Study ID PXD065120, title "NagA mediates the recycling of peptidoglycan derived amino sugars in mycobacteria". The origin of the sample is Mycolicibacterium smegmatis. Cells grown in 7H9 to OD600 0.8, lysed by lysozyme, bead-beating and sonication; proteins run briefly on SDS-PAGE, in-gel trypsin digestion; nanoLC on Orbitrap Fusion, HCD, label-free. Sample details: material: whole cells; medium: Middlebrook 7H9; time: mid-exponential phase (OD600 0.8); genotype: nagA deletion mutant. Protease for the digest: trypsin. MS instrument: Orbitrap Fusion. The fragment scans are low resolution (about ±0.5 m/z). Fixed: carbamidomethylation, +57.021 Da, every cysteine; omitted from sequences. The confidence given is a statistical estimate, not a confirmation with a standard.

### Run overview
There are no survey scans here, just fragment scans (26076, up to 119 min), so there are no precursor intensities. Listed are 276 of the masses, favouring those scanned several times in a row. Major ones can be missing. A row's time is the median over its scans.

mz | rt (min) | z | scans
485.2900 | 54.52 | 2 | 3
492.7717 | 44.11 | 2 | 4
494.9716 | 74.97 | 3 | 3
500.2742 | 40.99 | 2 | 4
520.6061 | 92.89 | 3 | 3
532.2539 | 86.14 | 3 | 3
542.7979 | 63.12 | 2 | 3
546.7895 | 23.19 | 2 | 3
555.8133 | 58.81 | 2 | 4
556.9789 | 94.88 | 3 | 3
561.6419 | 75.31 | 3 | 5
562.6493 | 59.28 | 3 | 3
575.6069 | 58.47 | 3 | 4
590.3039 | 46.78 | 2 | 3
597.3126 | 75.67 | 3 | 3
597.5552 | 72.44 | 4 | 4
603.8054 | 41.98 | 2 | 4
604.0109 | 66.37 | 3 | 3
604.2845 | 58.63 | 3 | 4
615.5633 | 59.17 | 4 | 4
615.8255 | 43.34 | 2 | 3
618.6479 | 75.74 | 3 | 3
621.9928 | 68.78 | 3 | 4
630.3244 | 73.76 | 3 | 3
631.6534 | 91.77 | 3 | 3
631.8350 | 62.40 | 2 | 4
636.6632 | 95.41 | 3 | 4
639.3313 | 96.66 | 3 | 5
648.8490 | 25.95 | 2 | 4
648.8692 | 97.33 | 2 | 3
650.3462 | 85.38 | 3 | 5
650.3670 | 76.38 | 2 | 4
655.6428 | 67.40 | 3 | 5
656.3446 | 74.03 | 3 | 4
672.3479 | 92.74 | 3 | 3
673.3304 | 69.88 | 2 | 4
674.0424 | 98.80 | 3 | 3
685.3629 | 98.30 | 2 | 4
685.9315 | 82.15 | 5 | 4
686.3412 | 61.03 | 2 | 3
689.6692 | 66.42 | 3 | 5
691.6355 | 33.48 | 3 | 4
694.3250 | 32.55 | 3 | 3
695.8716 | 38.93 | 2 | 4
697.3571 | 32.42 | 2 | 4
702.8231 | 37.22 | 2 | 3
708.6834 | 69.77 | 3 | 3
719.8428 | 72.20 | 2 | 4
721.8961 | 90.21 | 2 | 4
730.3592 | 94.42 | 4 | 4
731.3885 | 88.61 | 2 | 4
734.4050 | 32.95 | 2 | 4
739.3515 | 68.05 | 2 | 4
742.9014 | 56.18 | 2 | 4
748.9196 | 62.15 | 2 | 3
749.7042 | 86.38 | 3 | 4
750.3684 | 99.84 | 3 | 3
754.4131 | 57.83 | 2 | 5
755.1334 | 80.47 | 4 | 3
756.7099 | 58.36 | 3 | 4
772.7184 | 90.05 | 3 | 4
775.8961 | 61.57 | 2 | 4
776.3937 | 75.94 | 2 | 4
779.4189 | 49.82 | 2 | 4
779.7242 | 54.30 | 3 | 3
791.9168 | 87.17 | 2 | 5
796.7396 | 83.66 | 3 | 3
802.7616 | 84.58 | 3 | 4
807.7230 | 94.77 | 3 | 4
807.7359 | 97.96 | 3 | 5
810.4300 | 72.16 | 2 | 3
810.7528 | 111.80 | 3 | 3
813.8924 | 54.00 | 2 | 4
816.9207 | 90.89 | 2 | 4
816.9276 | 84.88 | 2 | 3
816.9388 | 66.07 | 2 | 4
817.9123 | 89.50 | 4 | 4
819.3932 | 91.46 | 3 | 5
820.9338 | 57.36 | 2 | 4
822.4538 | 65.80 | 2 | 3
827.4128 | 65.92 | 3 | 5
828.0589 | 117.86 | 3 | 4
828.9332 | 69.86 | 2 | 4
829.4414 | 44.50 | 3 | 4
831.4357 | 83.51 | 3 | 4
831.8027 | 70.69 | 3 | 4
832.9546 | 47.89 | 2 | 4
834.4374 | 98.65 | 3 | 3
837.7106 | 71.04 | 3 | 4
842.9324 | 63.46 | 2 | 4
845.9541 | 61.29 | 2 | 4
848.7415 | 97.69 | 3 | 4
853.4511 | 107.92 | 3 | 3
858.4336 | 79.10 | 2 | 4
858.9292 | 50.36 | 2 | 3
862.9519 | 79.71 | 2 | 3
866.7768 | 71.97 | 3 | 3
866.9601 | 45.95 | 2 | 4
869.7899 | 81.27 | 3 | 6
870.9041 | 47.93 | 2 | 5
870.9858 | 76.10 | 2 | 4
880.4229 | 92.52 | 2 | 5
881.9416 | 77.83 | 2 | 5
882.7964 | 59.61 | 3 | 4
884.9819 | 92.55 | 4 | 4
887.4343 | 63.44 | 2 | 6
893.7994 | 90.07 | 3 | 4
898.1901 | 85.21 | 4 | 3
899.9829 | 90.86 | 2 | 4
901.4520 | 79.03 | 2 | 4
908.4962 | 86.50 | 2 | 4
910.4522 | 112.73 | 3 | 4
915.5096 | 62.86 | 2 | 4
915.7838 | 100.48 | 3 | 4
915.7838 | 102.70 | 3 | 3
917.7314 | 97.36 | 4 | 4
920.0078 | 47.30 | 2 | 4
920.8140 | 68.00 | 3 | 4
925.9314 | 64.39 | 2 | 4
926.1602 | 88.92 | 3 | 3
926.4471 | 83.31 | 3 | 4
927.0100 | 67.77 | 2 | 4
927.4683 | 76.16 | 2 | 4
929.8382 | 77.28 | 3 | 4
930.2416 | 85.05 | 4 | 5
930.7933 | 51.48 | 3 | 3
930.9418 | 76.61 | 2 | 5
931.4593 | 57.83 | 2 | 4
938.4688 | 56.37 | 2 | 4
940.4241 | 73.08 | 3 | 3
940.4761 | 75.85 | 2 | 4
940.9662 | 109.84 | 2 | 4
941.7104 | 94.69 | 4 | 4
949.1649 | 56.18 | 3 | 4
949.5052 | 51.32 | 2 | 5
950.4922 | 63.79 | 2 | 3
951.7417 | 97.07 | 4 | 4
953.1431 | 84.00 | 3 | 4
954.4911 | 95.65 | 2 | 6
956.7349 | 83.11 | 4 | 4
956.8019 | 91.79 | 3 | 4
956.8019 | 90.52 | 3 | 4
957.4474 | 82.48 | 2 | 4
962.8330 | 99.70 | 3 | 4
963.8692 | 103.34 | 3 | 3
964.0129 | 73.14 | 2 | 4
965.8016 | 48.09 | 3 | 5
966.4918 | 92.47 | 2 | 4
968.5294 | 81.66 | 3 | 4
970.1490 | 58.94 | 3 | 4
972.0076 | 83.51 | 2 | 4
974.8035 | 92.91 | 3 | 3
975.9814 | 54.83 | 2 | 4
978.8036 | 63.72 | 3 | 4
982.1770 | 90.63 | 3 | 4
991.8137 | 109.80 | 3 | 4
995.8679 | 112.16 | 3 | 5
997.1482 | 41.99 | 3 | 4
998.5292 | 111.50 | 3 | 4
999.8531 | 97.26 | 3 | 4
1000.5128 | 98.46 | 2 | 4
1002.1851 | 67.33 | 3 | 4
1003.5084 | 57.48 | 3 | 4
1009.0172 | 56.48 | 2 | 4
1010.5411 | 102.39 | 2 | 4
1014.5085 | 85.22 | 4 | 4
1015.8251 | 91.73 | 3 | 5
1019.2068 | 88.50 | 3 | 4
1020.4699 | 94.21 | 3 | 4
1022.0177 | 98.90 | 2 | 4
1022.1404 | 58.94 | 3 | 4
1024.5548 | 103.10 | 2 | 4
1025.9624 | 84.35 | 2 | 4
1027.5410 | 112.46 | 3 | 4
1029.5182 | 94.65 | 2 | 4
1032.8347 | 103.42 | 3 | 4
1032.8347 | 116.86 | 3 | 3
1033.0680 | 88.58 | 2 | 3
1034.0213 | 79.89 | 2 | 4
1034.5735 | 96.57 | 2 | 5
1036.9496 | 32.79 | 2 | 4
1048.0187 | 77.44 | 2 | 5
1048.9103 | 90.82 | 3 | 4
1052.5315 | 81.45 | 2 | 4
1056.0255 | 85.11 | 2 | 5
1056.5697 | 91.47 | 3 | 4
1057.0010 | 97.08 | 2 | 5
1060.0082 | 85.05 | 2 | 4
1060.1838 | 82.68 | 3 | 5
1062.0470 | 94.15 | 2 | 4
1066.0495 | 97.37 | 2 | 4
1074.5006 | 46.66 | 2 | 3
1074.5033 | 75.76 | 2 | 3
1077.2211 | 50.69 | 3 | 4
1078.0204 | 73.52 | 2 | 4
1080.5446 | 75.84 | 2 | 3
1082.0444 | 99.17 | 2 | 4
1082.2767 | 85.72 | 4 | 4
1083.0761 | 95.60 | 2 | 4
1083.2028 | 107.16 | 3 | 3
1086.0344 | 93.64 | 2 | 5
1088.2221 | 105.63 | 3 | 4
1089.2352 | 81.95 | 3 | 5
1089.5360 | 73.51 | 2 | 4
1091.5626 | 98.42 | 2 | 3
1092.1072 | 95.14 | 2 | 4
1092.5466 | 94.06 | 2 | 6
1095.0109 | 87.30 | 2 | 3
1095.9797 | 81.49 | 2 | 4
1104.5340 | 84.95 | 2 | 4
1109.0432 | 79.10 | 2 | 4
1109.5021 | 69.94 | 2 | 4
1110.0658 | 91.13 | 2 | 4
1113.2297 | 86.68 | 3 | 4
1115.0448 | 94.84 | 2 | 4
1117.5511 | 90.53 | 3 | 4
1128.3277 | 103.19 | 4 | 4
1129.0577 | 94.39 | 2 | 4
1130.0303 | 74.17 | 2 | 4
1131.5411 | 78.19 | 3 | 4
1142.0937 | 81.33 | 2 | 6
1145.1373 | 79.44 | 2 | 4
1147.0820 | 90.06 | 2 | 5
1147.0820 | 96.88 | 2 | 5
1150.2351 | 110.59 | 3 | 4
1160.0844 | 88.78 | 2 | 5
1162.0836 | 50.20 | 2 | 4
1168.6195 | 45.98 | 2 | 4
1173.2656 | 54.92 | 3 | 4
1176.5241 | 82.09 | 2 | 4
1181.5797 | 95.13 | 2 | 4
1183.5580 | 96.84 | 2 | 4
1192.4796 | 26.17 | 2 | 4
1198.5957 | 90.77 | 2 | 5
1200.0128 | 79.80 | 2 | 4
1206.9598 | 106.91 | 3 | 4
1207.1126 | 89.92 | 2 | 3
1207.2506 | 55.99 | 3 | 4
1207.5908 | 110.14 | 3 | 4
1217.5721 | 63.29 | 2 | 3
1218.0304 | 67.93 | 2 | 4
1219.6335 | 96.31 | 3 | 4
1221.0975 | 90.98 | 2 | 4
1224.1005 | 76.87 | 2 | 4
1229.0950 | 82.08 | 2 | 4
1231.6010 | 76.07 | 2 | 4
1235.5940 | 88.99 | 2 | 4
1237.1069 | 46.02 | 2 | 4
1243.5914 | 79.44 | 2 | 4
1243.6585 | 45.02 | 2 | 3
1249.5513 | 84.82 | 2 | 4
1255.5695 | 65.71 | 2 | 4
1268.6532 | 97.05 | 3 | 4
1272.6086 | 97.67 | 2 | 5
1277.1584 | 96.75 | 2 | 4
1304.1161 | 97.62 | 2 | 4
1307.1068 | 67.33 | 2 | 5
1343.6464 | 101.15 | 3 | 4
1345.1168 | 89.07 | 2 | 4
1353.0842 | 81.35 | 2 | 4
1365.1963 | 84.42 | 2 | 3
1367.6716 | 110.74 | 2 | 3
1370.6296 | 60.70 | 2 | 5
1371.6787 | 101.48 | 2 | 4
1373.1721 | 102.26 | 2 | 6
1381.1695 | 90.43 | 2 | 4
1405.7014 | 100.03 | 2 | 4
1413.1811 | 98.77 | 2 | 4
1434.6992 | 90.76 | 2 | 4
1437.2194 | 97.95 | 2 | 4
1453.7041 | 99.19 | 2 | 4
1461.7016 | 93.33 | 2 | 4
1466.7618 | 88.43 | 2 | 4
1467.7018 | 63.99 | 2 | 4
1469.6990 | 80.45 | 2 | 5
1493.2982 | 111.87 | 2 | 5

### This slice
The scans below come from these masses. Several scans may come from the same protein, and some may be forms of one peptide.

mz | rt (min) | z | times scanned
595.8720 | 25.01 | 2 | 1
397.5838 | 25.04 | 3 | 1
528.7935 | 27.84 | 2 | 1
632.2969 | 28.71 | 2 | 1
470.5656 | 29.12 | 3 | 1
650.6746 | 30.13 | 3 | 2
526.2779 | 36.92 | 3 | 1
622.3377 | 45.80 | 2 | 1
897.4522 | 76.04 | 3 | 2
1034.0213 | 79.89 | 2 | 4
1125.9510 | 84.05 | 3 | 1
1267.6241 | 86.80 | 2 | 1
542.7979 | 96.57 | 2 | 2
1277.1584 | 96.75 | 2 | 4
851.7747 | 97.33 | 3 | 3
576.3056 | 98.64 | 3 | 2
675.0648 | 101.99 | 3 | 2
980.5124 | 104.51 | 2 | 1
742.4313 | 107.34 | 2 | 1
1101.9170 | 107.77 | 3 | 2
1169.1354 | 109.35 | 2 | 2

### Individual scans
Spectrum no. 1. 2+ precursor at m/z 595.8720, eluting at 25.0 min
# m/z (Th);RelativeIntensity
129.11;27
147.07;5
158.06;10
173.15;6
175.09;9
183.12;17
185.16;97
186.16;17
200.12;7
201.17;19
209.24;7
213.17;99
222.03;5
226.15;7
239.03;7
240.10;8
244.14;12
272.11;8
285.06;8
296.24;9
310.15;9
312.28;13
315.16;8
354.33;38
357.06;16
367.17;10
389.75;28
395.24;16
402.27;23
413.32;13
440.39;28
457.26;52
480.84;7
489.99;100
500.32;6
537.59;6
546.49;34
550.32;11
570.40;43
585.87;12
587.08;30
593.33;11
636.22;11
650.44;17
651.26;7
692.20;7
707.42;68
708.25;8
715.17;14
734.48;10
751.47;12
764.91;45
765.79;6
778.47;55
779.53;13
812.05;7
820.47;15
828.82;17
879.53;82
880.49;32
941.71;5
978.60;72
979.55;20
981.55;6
Identified fragments:
147.07: y(1)
244.14: y(2)
457.26: y(4)
570.40: y(5)
707.42: y(6)
354.33: y(6)++
778.47: y(7)
389.75: y(7)++
879.53: y(8)
440.39: y(8)++
978.60: y(9)
489.99: y(9)++
546.49: y(10)++
213.17: b(2)
312.28: b(3)
413.32: b(4)
734.48: b(7)
129.11: y(1)-H2O
226.15: y(2)-H2O
480.84: y(9)-H2O++
395.24: b(4)-H2O
185.16: a(2)
587.08: prec-H2O++
708.25: y(6) isotope
779.53: y(7) isotope
880.49: y(8) isotope
979.55: y(9) isotope
Possible sequences:
- VIVTAHLGRPK	0.99

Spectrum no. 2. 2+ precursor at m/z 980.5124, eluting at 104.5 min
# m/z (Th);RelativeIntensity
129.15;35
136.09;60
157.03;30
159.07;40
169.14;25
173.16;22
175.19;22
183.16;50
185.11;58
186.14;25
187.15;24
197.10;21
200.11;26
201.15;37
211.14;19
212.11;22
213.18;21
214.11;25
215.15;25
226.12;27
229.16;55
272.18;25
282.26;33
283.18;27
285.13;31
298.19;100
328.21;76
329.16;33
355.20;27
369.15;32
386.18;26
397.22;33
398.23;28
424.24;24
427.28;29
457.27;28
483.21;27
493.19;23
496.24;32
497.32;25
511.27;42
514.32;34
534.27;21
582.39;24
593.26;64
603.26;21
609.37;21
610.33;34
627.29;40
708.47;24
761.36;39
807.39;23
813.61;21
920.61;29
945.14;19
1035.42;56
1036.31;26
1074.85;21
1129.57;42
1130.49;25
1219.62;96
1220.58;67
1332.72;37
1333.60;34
Identified fragments:
175.19: y(1)
272.18: y(2)
593.26: y(5)
708.47: y(6)
807.39: y(7)
920.61: y(8)
1035.42: y(9)
185.11: b(2)
298.19: b(3)
397.22: b(4)
534.27: b(6)-NH3
157.03: a(2)
136.09: imm Y
1036.31: y(9) isotope
Possible sequences:
- SPLVGPQFVDLVDAYSPR	0.99

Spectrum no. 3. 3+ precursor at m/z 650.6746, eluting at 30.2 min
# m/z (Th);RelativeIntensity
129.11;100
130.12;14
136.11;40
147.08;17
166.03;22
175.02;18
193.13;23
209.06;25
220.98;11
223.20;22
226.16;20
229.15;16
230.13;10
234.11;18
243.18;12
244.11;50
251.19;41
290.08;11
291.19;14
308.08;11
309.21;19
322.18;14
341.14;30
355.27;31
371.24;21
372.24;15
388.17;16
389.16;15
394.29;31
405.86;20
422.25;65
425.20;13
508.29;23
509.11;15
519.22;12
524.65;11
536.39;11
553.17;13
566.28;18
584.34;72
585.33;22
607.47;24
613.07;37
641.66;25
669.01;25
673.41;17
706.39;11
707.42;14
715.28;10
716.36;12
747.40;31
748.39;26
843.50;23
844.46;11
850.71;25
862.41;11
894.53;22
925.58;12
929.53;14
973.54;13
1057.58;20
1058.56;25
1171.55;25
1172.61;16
Identified fragments:
175.02: y(1)
371.24: y(3)
508.29: y(4)
607.47: y(5)
706.39: y(6)
843.50: y(7)
422.25: y(7)++
669.01: y(12)++
850.71: y(15)++
613.07: y(16)+++
251.19: b(2)
322.18: b(3)
243.18: b(4)++
519.22: b(9)++
223.20: a(2)
136.11: imm Y
844.46: y(7) isotope
Possible sequences:
- IHAYEGHDLAHVVHPVR	0.99

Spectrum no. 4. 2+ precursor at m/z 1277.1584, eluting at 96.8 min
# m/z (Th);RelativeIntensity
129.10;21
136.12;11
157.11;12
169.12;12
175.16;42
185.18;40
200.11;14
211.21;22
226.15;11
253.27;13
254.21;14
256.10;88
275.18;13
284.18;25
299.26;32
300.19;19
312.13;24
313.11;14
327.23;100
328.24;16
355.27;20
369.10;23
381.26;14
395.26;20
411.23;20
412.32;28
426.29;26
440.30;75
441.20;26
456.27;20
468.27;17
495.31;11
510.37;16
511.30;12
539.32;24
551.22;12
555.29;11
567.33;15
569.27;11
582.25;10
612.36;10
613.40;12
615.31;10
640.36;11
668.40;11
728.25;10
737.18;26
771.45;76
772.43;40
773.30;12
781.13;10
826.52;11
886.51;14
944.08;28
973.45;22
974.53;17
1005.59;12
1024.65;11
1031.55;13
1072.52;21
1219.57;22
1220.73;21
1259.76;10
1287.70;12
Identified fragments:
175.16: y(1)
312.13: y(2)
411.23: y(3)
510.37: y(4)
567.33: y(5)
771.45: y(7)
886.51: y(8)
973.45: y(9)
1072.52: y(10)
1219.57: y(11)
185.18: b(2)
256.10: b(3)
327.23: b(4)
440.30: b(5)
539.32: b(6)
668.40: b(7)
299.26: a(4)
412.32: a(5)
640.36: a(7)
157.11: a(2) or y(1)-H2O
441.20: b(5) isotope
772.43: y(7) isotope
974.53: y(9) isotope
1220.73: y(11) isotope
Possible sequences:
- ALAALVEGPDGSPGVFVSDGFGVVHR	0.99

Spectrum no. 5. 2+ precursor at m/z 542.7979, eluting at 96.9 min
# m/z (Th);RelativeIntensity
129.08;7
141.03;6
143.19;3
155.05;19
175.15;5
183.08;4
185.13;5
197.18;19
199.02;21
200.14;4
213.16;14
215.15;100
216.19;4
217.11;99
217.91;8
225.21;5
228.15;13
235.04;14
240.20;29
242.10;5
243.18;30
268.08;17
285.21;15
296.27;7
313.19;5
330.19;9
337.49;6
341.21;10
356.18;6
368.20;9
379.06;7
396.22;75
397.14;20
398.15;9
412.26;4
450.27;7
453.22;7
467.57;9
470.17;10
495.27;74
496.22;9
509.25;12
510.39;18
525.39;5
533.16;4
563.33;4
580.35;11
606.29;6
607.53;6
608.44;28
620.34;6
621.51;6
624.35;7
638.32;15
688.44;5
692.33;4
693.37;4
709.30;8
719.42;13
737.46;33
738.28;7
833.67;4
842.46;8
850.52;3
Identified fragments:
235.04: y(2)
688.44: y(6)
842.46: y(8)
243.18: b(2)
510.39: b(5)
638.32: b(6)
737.46: b(7)
850.52: b(8)
217.11: y(2)-H2O
330.19: y(3)-H2O
225.21: b(2)-H2O
379.06: b(4)-H2O
620.34: b(6)-H2O
719.42: b(7)-H2O
215.15: a(2)
738.28: b(7) isotope
Possible sequences:
- ELPGIQVLES	0.99

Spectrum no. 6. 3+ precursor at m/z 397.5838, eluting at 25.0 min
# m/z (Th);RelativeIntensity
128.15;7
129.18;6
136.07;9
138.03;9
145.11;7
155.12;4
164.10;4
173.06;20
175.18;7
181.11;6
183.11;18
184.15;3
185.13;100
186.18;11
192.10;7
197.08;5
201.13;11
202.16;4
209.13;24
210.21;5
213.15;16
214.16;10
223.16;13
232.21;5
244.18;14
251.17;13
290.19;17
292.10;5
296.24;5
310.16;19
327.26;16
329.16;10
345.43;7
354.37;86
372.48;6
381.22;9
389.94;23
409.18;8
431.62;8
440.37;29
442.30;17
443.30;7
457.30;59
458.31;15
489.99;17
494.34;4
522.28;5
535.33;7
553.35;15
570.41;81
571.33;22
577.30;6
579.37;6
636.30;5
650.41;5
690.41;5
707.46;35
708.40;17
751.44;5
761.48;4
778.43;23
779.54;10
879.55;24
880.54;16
The same neutral mass as scan 1, in a different charge state and at about the same time. Recurring here: that scan's y(4), y(5), y(6), y(6)++, y(7), y(7)++, y(8) and y(9)++.
Identified fragments:
244.18: y(2)
457.30: y(4)
570.41: y(5)
707.46: y(6)
354.37: y(6)++
778.43: y(7)
389.94: y(7)++
879.55: y(8)
489.99: y(9)++
213.15: b(2)
553.35: y(5)-NH3
690.41: y(6)-NH3
761.48: y(7)-NH3
185.13: a(2)
440.37: y(8)++ or y(4)-NH3
458.31: y(4) isotope
571.33: y(5) isotope
708.40: y(6) isotope
779.54: y(7) isotope
880.54: y(8) isotope
Possible sequences:
- VIVTAHLGRPK	0.99

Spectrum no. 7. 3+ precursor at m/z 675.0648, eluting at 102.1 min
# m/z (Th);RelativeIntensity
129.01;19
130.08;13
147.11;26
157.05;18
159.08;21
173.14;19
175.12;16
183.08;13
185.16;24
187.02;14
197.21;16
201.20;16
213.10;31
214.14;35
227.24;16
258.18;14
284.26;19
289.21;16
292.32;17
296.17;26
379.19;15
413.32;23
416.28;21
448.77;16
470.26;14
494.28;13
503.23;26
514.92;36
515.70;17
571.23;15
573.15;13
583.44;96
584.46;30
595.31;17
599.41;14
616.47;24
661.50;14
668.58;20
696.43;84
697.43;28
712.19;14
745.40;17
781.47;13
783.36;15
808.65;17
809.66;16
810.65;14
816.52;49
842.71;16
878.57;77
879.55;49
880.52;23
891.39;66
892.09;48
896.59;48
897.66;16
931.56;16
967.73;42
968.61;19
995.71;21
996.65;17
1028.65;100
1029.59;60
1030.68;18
Identified fragments:
147.11: y(1)
416.28: y(4)
503.23: y(5)
616.47: y(6)
745.40: y(7)
816.52: y(8)
931.56: y(9)
1028.65: y(10)
514.92: y(10)++
470.26: b(4)
583.44: b(5)
292.32: b(5)++
696.43: b(6)
896.59: b(8)
448.77: b(8)++
995.71: b(9)
878.57: b(8)-H2O
584.46: b(5) isotope
697.43: b(6) isotope
879.55: b(8)-H2O isotope
897.66: b(8) isotope
996.65: b(9) isotope
1029.59: y(10) isotope
Possible sequences:
- RAELLLLSVPDAELSGLVK	0.99

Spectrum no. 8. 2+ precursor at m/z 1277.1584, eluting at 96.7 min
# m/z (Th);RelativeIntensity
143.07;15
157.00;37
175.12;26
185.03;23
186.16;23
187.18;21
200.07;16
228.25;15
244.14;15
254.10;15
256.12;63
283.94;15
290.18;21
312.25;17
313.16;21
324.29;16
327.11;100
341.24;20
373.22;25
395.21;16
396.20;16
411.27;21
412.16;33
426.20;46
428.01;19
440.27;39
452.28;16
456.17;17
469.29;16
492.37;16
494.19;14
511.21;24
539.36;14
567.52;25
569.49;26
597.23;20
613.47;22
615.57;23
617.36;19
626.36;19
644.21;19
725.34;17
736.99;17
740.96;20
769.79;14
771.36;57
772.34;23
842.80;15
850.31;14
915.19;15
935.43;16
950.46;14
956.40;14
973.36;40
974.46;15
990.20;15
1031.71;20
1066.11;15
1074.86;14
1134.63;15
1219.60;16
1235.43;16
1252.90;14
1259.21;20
The same precursor as scan 4 and at about the same time. Recurring here: scan 4's b(6), y(1), y(2), y(3), y(5), y(7), y(9) and y(11).
Identified fragments:
175.12: y(1)
312.25: y(2)
411.27: y(3)
567.52: y(5)
771.36: y(7)
973.36: y(9)
1219.60: y(11)
736.99: y(14)++
915.19: y(18)++
185.03: b(2)
256.12: b(3)
327.11: b(4)
440.27: b(5)
539.36: b(6)
725.34: b(8)
1235.43: b(14)
956.40: y(9)-NH3
157.00: a(2)
228.25: a(3)
412.16: a(5)
511.21: a(6)
772.34: y(7) isotope
974.46: y(9) isotope
Possible sequences:
- ALAALVEGPDGSPGVFVSDGFGVVHR	0.99

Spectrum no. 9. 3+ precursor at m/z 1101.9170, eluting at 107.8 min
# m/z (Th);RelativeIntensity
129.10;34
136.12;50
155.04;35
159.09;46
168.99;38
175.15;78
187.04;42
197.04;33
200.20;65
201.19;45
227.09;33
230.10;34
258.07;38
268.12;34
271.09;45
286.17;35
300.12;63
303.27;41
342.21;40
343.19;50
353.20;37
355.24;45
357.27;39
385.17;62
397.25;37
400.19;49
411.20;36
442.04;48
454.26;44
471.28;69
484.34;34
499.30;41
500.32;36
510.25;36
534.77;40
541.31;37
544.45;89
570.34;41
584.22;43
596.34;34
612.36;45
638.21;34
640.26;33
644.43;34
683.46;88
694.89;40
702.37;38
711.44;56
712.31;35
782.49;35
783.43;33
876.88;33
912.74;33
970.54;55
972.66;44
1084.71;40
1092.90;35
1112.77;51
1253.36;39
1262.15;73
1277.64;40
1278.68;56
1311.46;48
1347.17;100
Identified fragments:
175.15: y(1)
303.27: y(3)
544.45: y(5)
1277.64: y(12)
876.88: y(17)++
912.74: y(18)++
1262.15: y(25)++
1311.46: y(26)++
1347.17: y(27)++
200.20: b(3)
271.09: b(4)
400.19: b(5)
499.30: b(6)
612.36: b(7)
683.46: b(8)
782.49: b(9)
Possible sequences:
- AAGAEVLAVSLVTNLAAGMTGEPLSHAEVLQAGR	0.90

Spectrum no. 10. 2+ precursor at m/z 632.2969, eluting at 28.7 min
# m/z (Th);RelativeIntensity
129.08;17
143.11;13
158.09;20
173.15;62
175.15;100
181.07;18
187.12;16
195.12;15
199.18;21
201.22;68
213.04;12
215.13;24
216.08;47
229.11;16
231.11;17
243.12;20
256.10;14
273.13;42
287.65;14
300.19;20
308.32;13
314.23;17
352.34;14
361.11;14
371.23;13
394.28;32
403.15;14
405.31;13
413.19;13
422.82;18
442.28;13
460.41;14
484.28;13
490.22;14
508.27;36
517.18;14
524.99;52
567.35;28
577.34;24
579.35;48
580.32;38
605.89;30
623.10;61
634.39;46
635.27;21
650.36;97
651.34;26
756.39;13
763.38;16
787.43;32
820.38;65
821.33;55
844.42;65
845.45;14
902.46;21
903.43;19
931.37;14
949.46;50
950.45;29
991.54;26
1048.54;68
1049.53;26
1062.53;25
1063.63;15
Identified fragments:
175.15: y(1)
361.11: y(3)
508.27: y(4)
579.35: y(5)
650.36: y(6)
787.43: y(7)
394.28: y(7)++
844.42: y(8)
422.82: y(8)++
991.54: y(9)
1048.54: y(10)
524.99: y(10)++
216.08: b(2)
273.13: b(3)
756.39: b(8)
158.09: y(1)-NH3
199.18: b(2)-NH3
256.10: b(3)-NH3
403.15: b(4)-NH3
623.10: prec-H2O++
651.34: y(6) isotope
845.45: y(8) isotope
1049.53: y(10) isotope
Possible sequences:
- SQGFGHAAFADR	0.99

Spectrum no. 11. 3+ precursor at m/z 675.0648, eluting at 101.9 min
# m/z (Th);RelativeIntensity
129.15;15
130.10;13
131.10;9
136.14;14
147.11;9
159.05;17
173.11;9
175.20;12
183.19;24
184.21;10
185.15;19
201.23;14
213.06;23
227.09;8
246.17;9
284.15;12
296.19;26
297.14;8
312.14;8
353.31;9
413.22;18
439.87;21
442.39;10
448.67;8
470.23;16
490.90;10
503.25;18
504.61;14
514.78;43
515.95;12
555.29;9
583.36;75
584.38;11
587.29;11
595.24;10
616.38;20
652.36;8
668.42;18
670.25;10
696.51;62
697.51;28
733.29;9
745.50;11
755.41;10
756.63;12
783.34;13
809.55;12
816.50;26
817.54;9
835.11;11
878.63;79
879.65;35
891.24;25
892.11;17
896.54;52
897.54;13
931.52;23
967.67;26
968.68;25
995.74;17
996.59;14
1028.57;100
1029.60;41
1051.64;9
Same precursor as scan 7 and at about the same time. The peaks in common include that scan's y(1), y(5), y(6), y(7), y(8), y(9), y(10) and y(10)++.
Identified fragments:
147.11: y(1)
246.17: y(2)
503.25: y(5)
616.38: y(6)
745.50: y(7)
816.50: y(8)
931.52: y(9)
1028.57: y(10)
514.78: y(10)++
470.23: b(4)
583.36: b(5)
696.51: b(6)
809.55: b(7)
896.54: b(8)
448.67: b(8)++
995.74: b(9)
878.63: b(8)-H2O
668.42: a(6)
129.15: a(1) or y(1)-H2O
584.38: b(5) isotope
697.51: b(6) isotope
817.54: y(8) isotope
879.65: b(8)-H2O isotope
897.54: b(8) isotope
996.59: b(9) isotope
1029.60: y(10) isotope
Possible sequences:
- RAELLLLSVPDAELSGLVK	0.99

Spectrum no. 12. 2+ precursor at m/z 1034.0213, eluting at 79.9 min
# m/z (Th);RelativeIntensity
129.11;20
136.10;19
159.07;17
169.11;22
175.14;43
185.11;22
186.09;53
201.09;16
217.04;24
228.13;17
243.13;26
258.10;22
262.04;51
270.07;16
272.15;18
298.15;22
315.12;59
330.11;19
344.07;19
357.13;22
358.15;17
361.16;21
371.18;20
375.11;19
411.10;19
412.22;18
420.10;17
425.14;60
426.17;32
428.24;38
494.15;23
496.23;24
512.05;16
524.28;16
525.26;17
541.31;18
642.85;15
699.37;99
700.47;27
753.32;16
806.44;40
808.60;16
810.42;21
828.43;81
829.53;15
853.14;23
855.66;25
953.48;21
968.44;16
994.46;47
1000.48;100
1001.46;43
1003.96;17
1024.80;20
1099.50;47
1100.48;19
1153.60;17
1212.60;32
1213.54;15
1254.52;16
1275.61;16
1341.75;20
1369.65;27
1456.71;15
Identified fragments:
175.14: y(1)
375.11: y(3)
699.37: y(7)
828.43: y(8)
1000.48: y(10)
1099.50: y(11)
1212.60: y(12)
1341.75: y(13)
186.09: b(2)
315.12: b(3)
428.24: b(4)
541.31: b(5)
968.44: b(9)
357.13: y(3)-H2O
810.42: y(8)-H2O
169.11: b(2)-NH3
298.15: b(3)-NH3
411.10: b(4)-NH3
524.28: b(5)-NH3
700.47: y(7) isotope
829.53: y(8) isotope
1001.46: y(10) isotope
1100.48: y(11) isotope
1213.54: y(12) isotope
Possible sequences:
- GQELLGQELVGDEPGGLAER	0.99

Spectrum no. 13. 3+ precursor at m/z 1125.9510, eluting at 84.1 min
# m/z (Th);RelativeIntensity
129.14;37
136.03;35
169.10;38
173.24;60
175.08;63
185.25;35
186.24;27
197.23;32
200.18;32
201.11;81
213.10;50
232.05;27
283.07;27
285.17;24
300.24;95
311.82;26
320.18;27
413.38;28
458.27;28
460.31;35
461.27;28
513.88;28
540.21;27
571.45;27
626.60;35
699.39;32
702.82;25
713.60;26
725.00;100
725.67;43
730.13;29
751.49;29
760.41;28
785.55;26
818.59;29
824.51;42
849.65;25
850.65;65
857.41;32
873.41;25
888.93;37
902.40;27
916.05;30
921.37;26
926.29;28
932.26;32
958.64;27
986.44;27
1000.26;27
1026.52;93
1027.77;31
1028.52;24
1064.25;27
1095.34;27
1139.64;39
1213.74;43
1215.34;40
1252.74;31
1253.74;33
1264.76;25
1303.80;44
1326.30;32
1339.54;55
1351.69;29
Identified fragments:
175.08: y(1)
460.31: y(4)
824.51: y(7)
1026.52: y(9)
513.88: y(9)++
1139.64: y(10)
1252.74: y(11)
1351.69: y(12)
725.00: y(13)++
850.65: y(23)+++
1303.80: y(24)++
1339.54: y(25)++
201.11: b(2)
300.24: b(3)
413.38: b(4)
699.39: b(7)
173.24: a(2)
136.03: imm Y
Possible sequences:
- TVVLTNAAGGLRPEYTVGQPVLISDHLNLTAR	0.90

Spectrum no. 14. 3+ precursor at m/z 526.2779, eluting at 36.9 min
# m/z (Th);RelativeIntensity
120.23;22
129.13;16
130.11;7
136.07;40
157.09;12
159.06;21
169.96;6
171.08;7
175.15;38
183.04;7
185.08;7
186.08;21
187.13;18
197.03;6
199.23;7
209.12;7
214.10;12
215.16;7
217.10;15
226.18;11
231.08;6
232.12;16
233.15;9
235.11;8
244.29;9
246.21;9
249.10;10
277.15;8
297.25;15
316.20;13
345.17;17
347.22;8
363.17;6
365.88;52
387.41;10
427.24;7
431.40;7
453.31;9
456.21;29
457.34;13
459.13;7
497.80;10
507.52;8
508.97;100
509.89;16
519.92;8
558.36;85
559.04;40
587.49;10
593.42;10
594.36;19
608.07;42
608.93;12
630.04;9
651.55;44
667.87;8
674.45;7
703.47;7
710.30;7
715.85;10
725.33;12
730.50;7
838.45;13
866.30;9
Identified fragments:
175.15: y(1)
730.50: y(7)
365.88: y(7)++
508.97: y(11)++
558.36: y(12)++
608.07: y(13)++
651.55: y(14)++
725.33: y(15)++
507.52: y(16)+++
129.13: b(2)
363.17: b(4)
157.09: y(1)-H2O
345.17: b(4)-H2O
120.23: imm F
Possible sequences:
- GAFSVVGGGDSAAAVRR	0.99

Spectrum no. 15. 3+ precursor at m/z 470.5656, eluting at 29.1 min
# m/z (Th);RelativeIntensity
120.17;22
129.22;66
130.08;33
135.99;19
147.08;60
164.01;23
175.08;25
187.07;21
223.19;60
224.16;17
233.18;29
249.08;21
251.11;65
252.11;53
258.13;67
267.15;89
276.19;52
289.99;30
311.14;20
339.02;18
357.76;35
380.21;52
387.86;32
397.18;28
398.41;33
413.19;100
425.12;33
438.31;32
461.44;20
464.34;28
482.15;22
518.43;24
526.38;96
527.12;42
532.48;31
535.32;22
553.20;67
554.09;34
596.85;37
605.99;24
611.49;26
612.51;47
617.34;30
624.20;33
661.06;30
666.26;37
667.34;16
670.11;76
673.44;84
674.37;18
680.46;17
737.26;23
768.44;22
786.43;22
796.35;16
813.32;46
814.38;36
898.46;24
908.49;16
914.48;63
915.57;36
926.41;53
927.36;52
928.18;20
Identified fragments:
147.08: y(1)
276.19: y(2)
413.19: y(3)
673.44: y(5)
786.43: y(6)
914.48: y(8)
612.51: y(11)++
670.11: y(12)++
187.07: b(2)
249.08: b(5)++
553.20: b(6)
624.20: b(7)
737.26: b(8)
768.44: y(6)-H2O
661.06: y(12)-H2O++
526.38: y(4) or y(9)++
120.17: imm F
674.37: y(5) isotope
915.57: y(8) isotope
Possible sequences:
- AN(+0.98)GDHGAIFLHEK	0.98

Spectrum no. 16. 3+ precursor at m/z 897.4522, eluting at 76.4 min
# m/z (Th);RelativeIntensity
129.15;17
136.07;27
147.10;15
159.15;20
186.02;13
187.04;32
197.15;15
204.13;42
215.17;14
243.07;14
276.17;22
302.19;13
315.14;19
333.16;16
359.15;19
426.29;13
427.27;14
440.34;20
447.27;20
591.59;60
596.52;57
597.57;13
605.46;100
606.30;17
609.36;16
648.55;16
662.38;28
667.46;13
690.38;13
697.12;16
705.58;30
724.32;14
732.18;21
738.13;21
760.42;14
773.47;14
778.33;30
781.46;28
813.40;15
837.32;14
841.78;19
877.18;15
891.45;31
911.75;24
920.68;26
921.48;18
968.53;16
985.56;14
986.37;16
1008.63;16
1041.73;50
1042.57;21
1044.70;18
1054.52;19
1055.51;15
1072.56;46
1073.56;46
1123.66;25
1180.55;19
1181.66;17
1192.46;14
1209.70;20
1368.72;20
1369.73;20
Identified fragments:
147.10: y(1)
204.13: y(2)
333.16: y(3)
609.36: y(5)
426.29: y(7)++
1123.66: y(11)
1180.55: y(12)
1368.72: y(14)
440.34: b(4)
781.46: b(7)
985.56: b(9)
1072.56: b(10)
1209.70: b(11)
605.46: b(11)++
705.58: b(13)++
813.40: b(16)++
841.78: b(17)++
877.18: b(18)++
920.68: b(19)++
1041.73: b(21)++
1054.52: b(10)-H2O
129.15: a(1) or y(1)-H2O
891.45: prec-H2O+++
136.07: imm Y
1369.73: y(14) isotope
Possible sequences:
- RLGLPEDGFSHISTGGGASLEYLEGK	0.99

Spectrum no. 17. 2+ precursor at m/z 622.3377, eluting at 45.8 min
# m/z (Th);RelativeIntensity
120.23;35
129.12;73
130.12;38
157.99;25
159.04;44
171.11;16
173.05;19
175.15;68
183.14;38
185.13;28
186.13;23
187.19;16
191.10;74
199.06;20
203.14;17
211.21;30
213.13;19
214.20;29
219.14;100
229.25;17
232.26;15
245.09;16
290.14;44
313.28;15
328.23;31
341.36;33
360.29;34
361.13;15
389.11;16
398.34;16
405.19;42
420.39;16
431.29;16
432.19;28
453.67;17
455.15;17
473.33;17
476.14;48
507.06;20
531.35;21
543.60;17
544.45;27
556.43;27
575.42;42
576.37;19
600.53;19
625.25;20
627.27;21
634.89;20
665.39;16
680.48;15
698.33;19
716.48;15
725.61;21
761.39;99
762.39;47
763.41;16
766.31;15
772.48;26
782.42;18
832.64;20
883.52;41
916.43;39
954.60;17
Identified fragments:
328.23: y(3)
782.42: y(8)
883.52: y(9)
954.60: y(10)
219.14: b(2)
290.14: b(3)
916.43: b(10)
213.13: y(2)-H2O
191.10: a(2)
Possible sequences:
- FAAATGKGPDPIV	0.99

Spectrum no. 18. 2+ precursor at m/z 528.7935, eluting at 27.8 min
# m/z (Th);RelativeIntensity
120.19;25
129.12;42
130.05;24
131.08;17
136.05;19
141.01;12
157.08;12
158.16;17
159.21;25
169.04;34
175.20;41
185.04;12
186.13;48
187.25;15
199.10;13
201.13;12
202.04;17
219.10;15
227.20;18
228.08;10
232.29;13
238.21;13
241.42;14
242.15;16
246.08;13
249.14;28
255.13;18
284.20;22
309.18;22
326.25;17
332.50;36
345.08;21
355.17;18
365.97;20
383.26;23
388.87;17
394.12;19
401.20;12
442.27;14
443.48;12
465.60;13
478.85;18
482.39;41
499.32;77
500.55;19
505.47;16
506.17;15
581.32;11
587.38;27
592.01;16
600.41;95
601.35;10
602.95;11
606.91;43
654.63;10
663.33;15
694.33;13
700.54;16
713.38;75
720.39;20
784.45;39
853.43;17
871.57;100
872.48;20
Identified fragments:
175.20: y(1)
246.08: y(2)
442.27: y(4)
499.32: y(5)
600.41: y(6)
713.38: y(7)
784.45: y(8)
871.57: y(9)
186.13: b(2)
169.04: b(2)-NH3
255.13: b(3)-H2O
326.25: b(4)-H2O
694.33: b(8)-H2O
158.16: a(2) or y(1)-NH3
601.35: y(6) isotope
872.48: y(9) isotope
Possible sequences:
- GQSALTGPVAR	0.99

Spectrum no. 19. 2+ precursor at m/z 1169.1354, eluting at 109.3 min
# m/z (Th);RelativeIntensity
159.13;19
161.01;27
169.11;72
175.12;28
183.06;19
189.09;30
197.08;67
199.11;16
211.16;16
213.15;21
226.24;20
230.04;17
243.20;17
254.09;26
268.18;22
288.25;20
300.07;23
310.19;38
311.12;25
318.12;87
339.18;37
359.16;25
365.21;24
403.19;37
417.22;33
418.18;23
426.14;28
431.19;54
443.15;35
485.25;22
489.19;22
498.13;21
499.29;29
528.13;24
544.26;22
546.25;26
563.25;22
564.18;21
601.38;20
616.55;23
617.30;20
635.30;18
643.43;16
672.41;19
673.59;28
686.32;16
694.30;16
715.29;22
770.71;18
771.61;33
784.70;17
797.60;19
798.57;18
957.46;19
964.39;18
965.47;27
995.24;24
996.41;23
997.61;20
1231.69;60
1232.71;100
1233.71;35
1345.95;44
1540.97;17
Identified fragments:
417.22: y(4)
546.25: y(5)
964.39: y(9)
1231.69: y(12)
616.55: y(12)++
1540.97: y(15)
189.09: b(2)
318.12: b(3)
431.19: b(4)
544.26: b(5)
601.38: b(6)
300.07: b(3)-H2O
161.01: a(2)
403.19: a(4)
965.47: a(10)
Possible sequences:
- GMELLGPVPVLPGLGTLFEGGRQ	0.99

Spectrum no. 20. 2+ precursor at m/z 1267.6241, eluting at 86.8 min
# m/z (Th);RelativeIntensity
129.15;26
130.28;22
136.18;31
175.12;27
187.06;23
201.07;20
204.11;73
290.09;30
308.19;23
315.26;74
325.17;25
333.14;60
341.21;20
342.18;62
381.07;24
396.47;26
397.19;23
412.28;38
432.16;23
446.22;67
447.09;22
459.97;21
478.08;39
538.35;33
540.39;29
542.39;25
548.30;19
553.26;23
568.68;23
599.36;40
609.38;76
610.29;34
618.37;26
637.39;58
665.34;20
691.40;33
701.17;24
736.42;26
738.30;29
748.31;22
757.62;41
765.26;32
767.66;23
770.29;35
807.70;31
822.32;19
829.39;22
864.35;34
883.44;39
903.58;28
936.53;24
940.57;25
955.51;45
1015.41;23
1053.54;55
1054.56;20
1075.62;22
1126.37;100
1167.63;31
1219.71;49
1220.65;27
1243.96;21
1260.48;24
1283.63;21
Compared with scan 16, the neutral mass is about 156.10 Da lighter. Recurring here: that scan's y(2), y(3) and y(5). Shifted by that mass: that scan's b(9) to 829.39 (b(8) here), b(11) to 1053.54 (b(10) here).
Identified fragments:
204.11: y(2)
333.14: y(3)
446.22: y(4)
609.38: y(5)
738.30: y(6)
955.51: y(19)++
829.39: b(8)
1053.54: b(10)
129.15: y(1)-H2O
187.06: y(2)-NH3
665.34: b(7)-NH3
136.18: imm Y
447.09: y(4) isotope
610.29: y(5) isotope
1054.56: b(10) isotope
Possible sequences:
- LGLPEDGFSHISTGGGASLEYLEGK	0.90

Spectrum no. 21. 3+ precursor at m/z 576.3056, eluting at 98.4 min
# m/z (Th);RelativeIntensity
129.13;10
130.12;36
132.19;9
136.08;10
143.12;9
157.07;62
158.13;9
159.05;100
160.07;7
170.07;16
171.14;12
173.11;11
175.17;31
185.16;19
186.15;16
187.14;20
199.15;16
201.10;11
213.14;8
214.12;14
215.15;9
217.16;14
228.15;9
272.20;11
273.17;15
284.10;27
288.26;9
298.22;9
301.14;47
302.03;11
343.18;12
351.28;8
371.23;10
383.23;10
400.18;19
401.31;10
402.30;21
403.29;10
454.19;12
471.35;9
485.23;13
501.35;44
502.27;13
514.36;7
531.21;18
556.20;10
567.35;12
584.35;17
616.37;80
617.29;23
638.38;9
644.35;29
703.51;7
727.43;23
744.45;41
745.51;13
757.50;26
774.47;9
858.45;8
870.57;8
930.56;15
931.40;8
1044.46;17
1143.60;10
Identified fragments:
175.17: y(1)
402.30: y(3)
501.35: y(4)
616.37: y(5)
744.45: y(6)
930.56: y(7)
1044.46: y(8)
1143.60: y(9)
185.16: b(2)
371.23: b(3)
485.23: b(4)
584.35: b(5)
567.35: b(5)-NH3
343.18: a(3)
157.07: a(2) or y(1)-H2O
727.43: b(12)++ or y(6)-NH3
159.05: imm W
502.27: y(4) isotope
617.29: y(5) isotope
745.51: y(6) isotope
931.40: y(7) isotope
Possible sequences:
- AIWNVVNWQDVQVR	0.99

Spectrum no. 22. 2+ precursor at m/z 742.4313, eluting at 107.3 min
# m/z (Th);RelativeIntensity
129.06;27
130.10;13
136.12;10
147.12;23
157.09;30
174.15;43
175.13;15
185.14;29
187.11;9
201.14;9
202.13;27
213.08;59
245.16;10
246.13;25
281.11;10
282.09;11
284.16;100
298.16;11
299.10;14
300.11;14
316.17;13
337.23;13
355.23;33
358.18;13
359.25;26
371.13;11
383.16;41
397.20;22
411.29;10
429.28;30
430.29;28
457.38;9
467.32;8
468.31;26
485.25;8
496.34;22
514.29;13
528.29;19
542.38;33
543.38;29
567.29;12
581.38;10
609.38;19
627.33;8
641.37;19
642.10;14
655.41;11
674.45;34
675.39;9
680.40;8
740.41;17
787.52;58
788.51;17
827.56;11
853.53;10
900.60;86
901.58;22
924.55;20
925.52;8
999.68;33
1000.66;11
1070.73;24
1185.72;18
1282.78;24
Identified fragments:
147.12: y(1)
246.13: y(2)
359.25: y(3)
430.29: y(4)
543.38: y(5)
674.45: y(6)
787.52: y(7)
900.60: y(8)
999.68: y(9)
1070.73: y(10)
1185.72: y(11)
1282.78: y(12)
642.10: y(12)++
202.13: b(2)
299.10: b(3)
485.25: b(5)
129.06: y(1)-H2O
185.14: b(2)-NH3
281.11: b(3)-H2O
282.09: b(3)-NH3
397.20: b(4)-NH3
567.29: b(6)-NH3
680.40: b(7)-NH3
924.55: b(9)-NH3
174.15: a(2)
675.39: y(6) isotope
788.51: y(7) isotope
901.58: y(8) isotope
925.52: b(9)-NH3 isotope
1000.66: y(9) isotope
Possible sequences:
- NSPDAVLLMLAIVK	0.99

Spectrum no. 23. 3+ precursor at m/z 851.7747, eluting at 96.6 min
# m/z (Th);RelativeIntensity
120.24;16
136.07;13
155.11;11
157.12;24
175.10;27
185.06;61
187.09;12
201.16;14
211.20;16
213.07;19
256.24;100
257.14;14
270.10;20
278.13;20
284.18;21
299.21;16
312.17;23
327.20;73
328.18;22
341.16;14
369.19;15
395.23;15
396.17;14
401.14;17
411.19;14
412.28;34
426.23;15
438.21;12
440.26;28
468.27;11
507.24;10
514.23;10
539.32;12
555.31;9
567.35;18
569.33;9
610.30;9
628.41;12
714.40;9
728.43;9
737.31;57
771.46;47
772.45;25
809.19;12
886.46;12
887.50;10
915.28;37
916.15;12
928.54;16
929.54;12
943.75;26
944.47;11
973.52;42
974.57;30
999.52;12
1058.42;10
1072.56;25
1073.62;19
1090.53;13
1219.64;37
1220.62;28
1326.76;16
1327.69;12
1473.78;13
Same neutral mass as scan 4, at another charge and at about the same time. Shared peaks include scan 4's y(2), y(3), y(5), y(7), y(8), y(9), y(10) and y(11).
Identified fragments:
175.10: y(1)
312.17: y(2)
411.19: y(3)
567.35: y(5)
284.18: y(5)++
714.40: y(6)
771.46: y(7)
886.46: y(8)
973.52: y(9)
1072.56: y(10)
1219.64: y(11)
737.31: y(14)++
809.19: y(16)++
915.28: y(18)++
943.75: y(19)++
185.06: b(2)
256.24: b(3)
327.20: b(4)
440.26: b(5)
539.32: b(6)
299.21: a(4)
157.12: a(2) or y(1)-H2O
610.30: y(11)++ or y(18)+++
772.45: y(7) isotope
974.57: y(9) isotope
1073.62: y(10) isotope
1220.62: y(11) isotope
Possible sequences:
- ALAALVEGPDGSPGVFVSDGFGVVHR	0.99

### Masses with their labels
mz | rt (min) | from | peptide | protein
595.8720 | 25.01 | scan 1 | VIVTAHLGRPK | pgk
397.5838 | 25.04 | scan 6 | VIVTAHLGRPK | pgk
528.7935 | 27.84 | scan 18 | GQSALTGPVAR | Conserved alanine and leucine rich protein (I7GA12)
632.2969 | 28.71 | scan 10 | SQGFGHAAFADR | fadD6
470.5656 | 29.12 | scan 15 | AN(+0.98)GDHGAIFLHEK | Superoxide dismutase (A0R6Q7)
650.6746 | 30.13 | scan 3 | IHAYEGHDLAHVVHPVR | Purine nucleoside phosphorylase (A0QT39)
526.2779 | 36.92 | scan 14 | GAFSVVGGGDSAAAVRR | pgk
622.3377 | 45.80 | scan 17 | FAAATGKGPDPIV | Superoxide dismutase (A0R6Q7)
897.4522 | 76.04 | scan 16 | RLGLPEDGFSHISTGGGASLEYLEGK | pgk
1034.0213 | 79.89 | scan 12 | GQELLGQELVGDEPGGLAER | Conserved alanine and leucine rich protein (I7GA12)
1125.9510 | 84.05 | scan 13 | TVVLTNAAGGLRPEYTVGQPVLISDHLNLTAR | Purine nucleoside phosphorylase (A0QT39)
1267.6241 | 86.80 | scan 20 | LGLPEDGFSHISTGGGASLEYLEGK | pgk
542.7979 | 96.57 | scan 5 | ELPGIQVLES | pgk
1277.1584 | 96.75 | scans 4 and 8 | ALAALVEGPDGSPGVFVSDGFGVVHR | pgk
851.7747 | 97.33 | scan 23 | ALAALVEGPDGSPGVFVSDGFGVVHR | pgk
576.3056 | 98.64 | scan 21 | AIWNVVNWQDVQVR | Superoxide dismutase (A0R6Q7)
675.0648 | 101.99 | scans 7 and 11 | RAELLLLSVPDAELSGLVK | Conserved alanine and leucine rich protein (I7GA12)
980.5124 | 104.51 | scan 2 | SPLVGPQFVDLVDAYSPR | Purine nucleoside phosphorylase (A0QT39)
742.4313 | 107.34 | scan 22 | NSPDAVLLMLAIVK | fadD6
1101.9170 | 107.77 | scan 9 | AAGAEVLAVSLVTNLAAGMTGEPLSHAEVLQAGR | Purine nucleoside phosphorylase (A0QT39)
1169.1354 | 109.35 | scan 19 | GMELLGPVPVLPGLGTLFEGGRQ | Decarboxylase (I7FJI8)

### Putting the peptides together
- Scans 1, 4, 5, 6, 8, 14, 16, 20 and 23: 6 peptides of Phosphoglycerate kinase (pgk, A0QWW3). These scans cover residues 58-68, 141-166 and 357-408 of its 408 residues.
- Scans 2, 3, 9 and 13: 4 peptides of Purine nucleoside phosphorylase (MSMEG_1701, A0QT39). These scans cover residues 85-101, 110-159 and 214-247 of its 264 residues.
- Scans 7, 11, 12 and 18: 3 peptides of Conserved alanine and leucine rich protein (MSMEI_5939, I7GA12). These scans cover residues 77-95, 218-237 and 254-264 of its 315 residues.
- Scans 10 and 22: 2 peptides of Fatty-acid-CoA ligase FadD6 (fadD6, I7GER0). These scans cover residues 105-118 and 441-452 of its 592 residues.
- Scans 15, 17 and 21: 3 peptides of Superoxide dismutase (MSMEG_6636, A0R6Q7). These scans cover residues 52-64 and 180-206 of its 206 residues.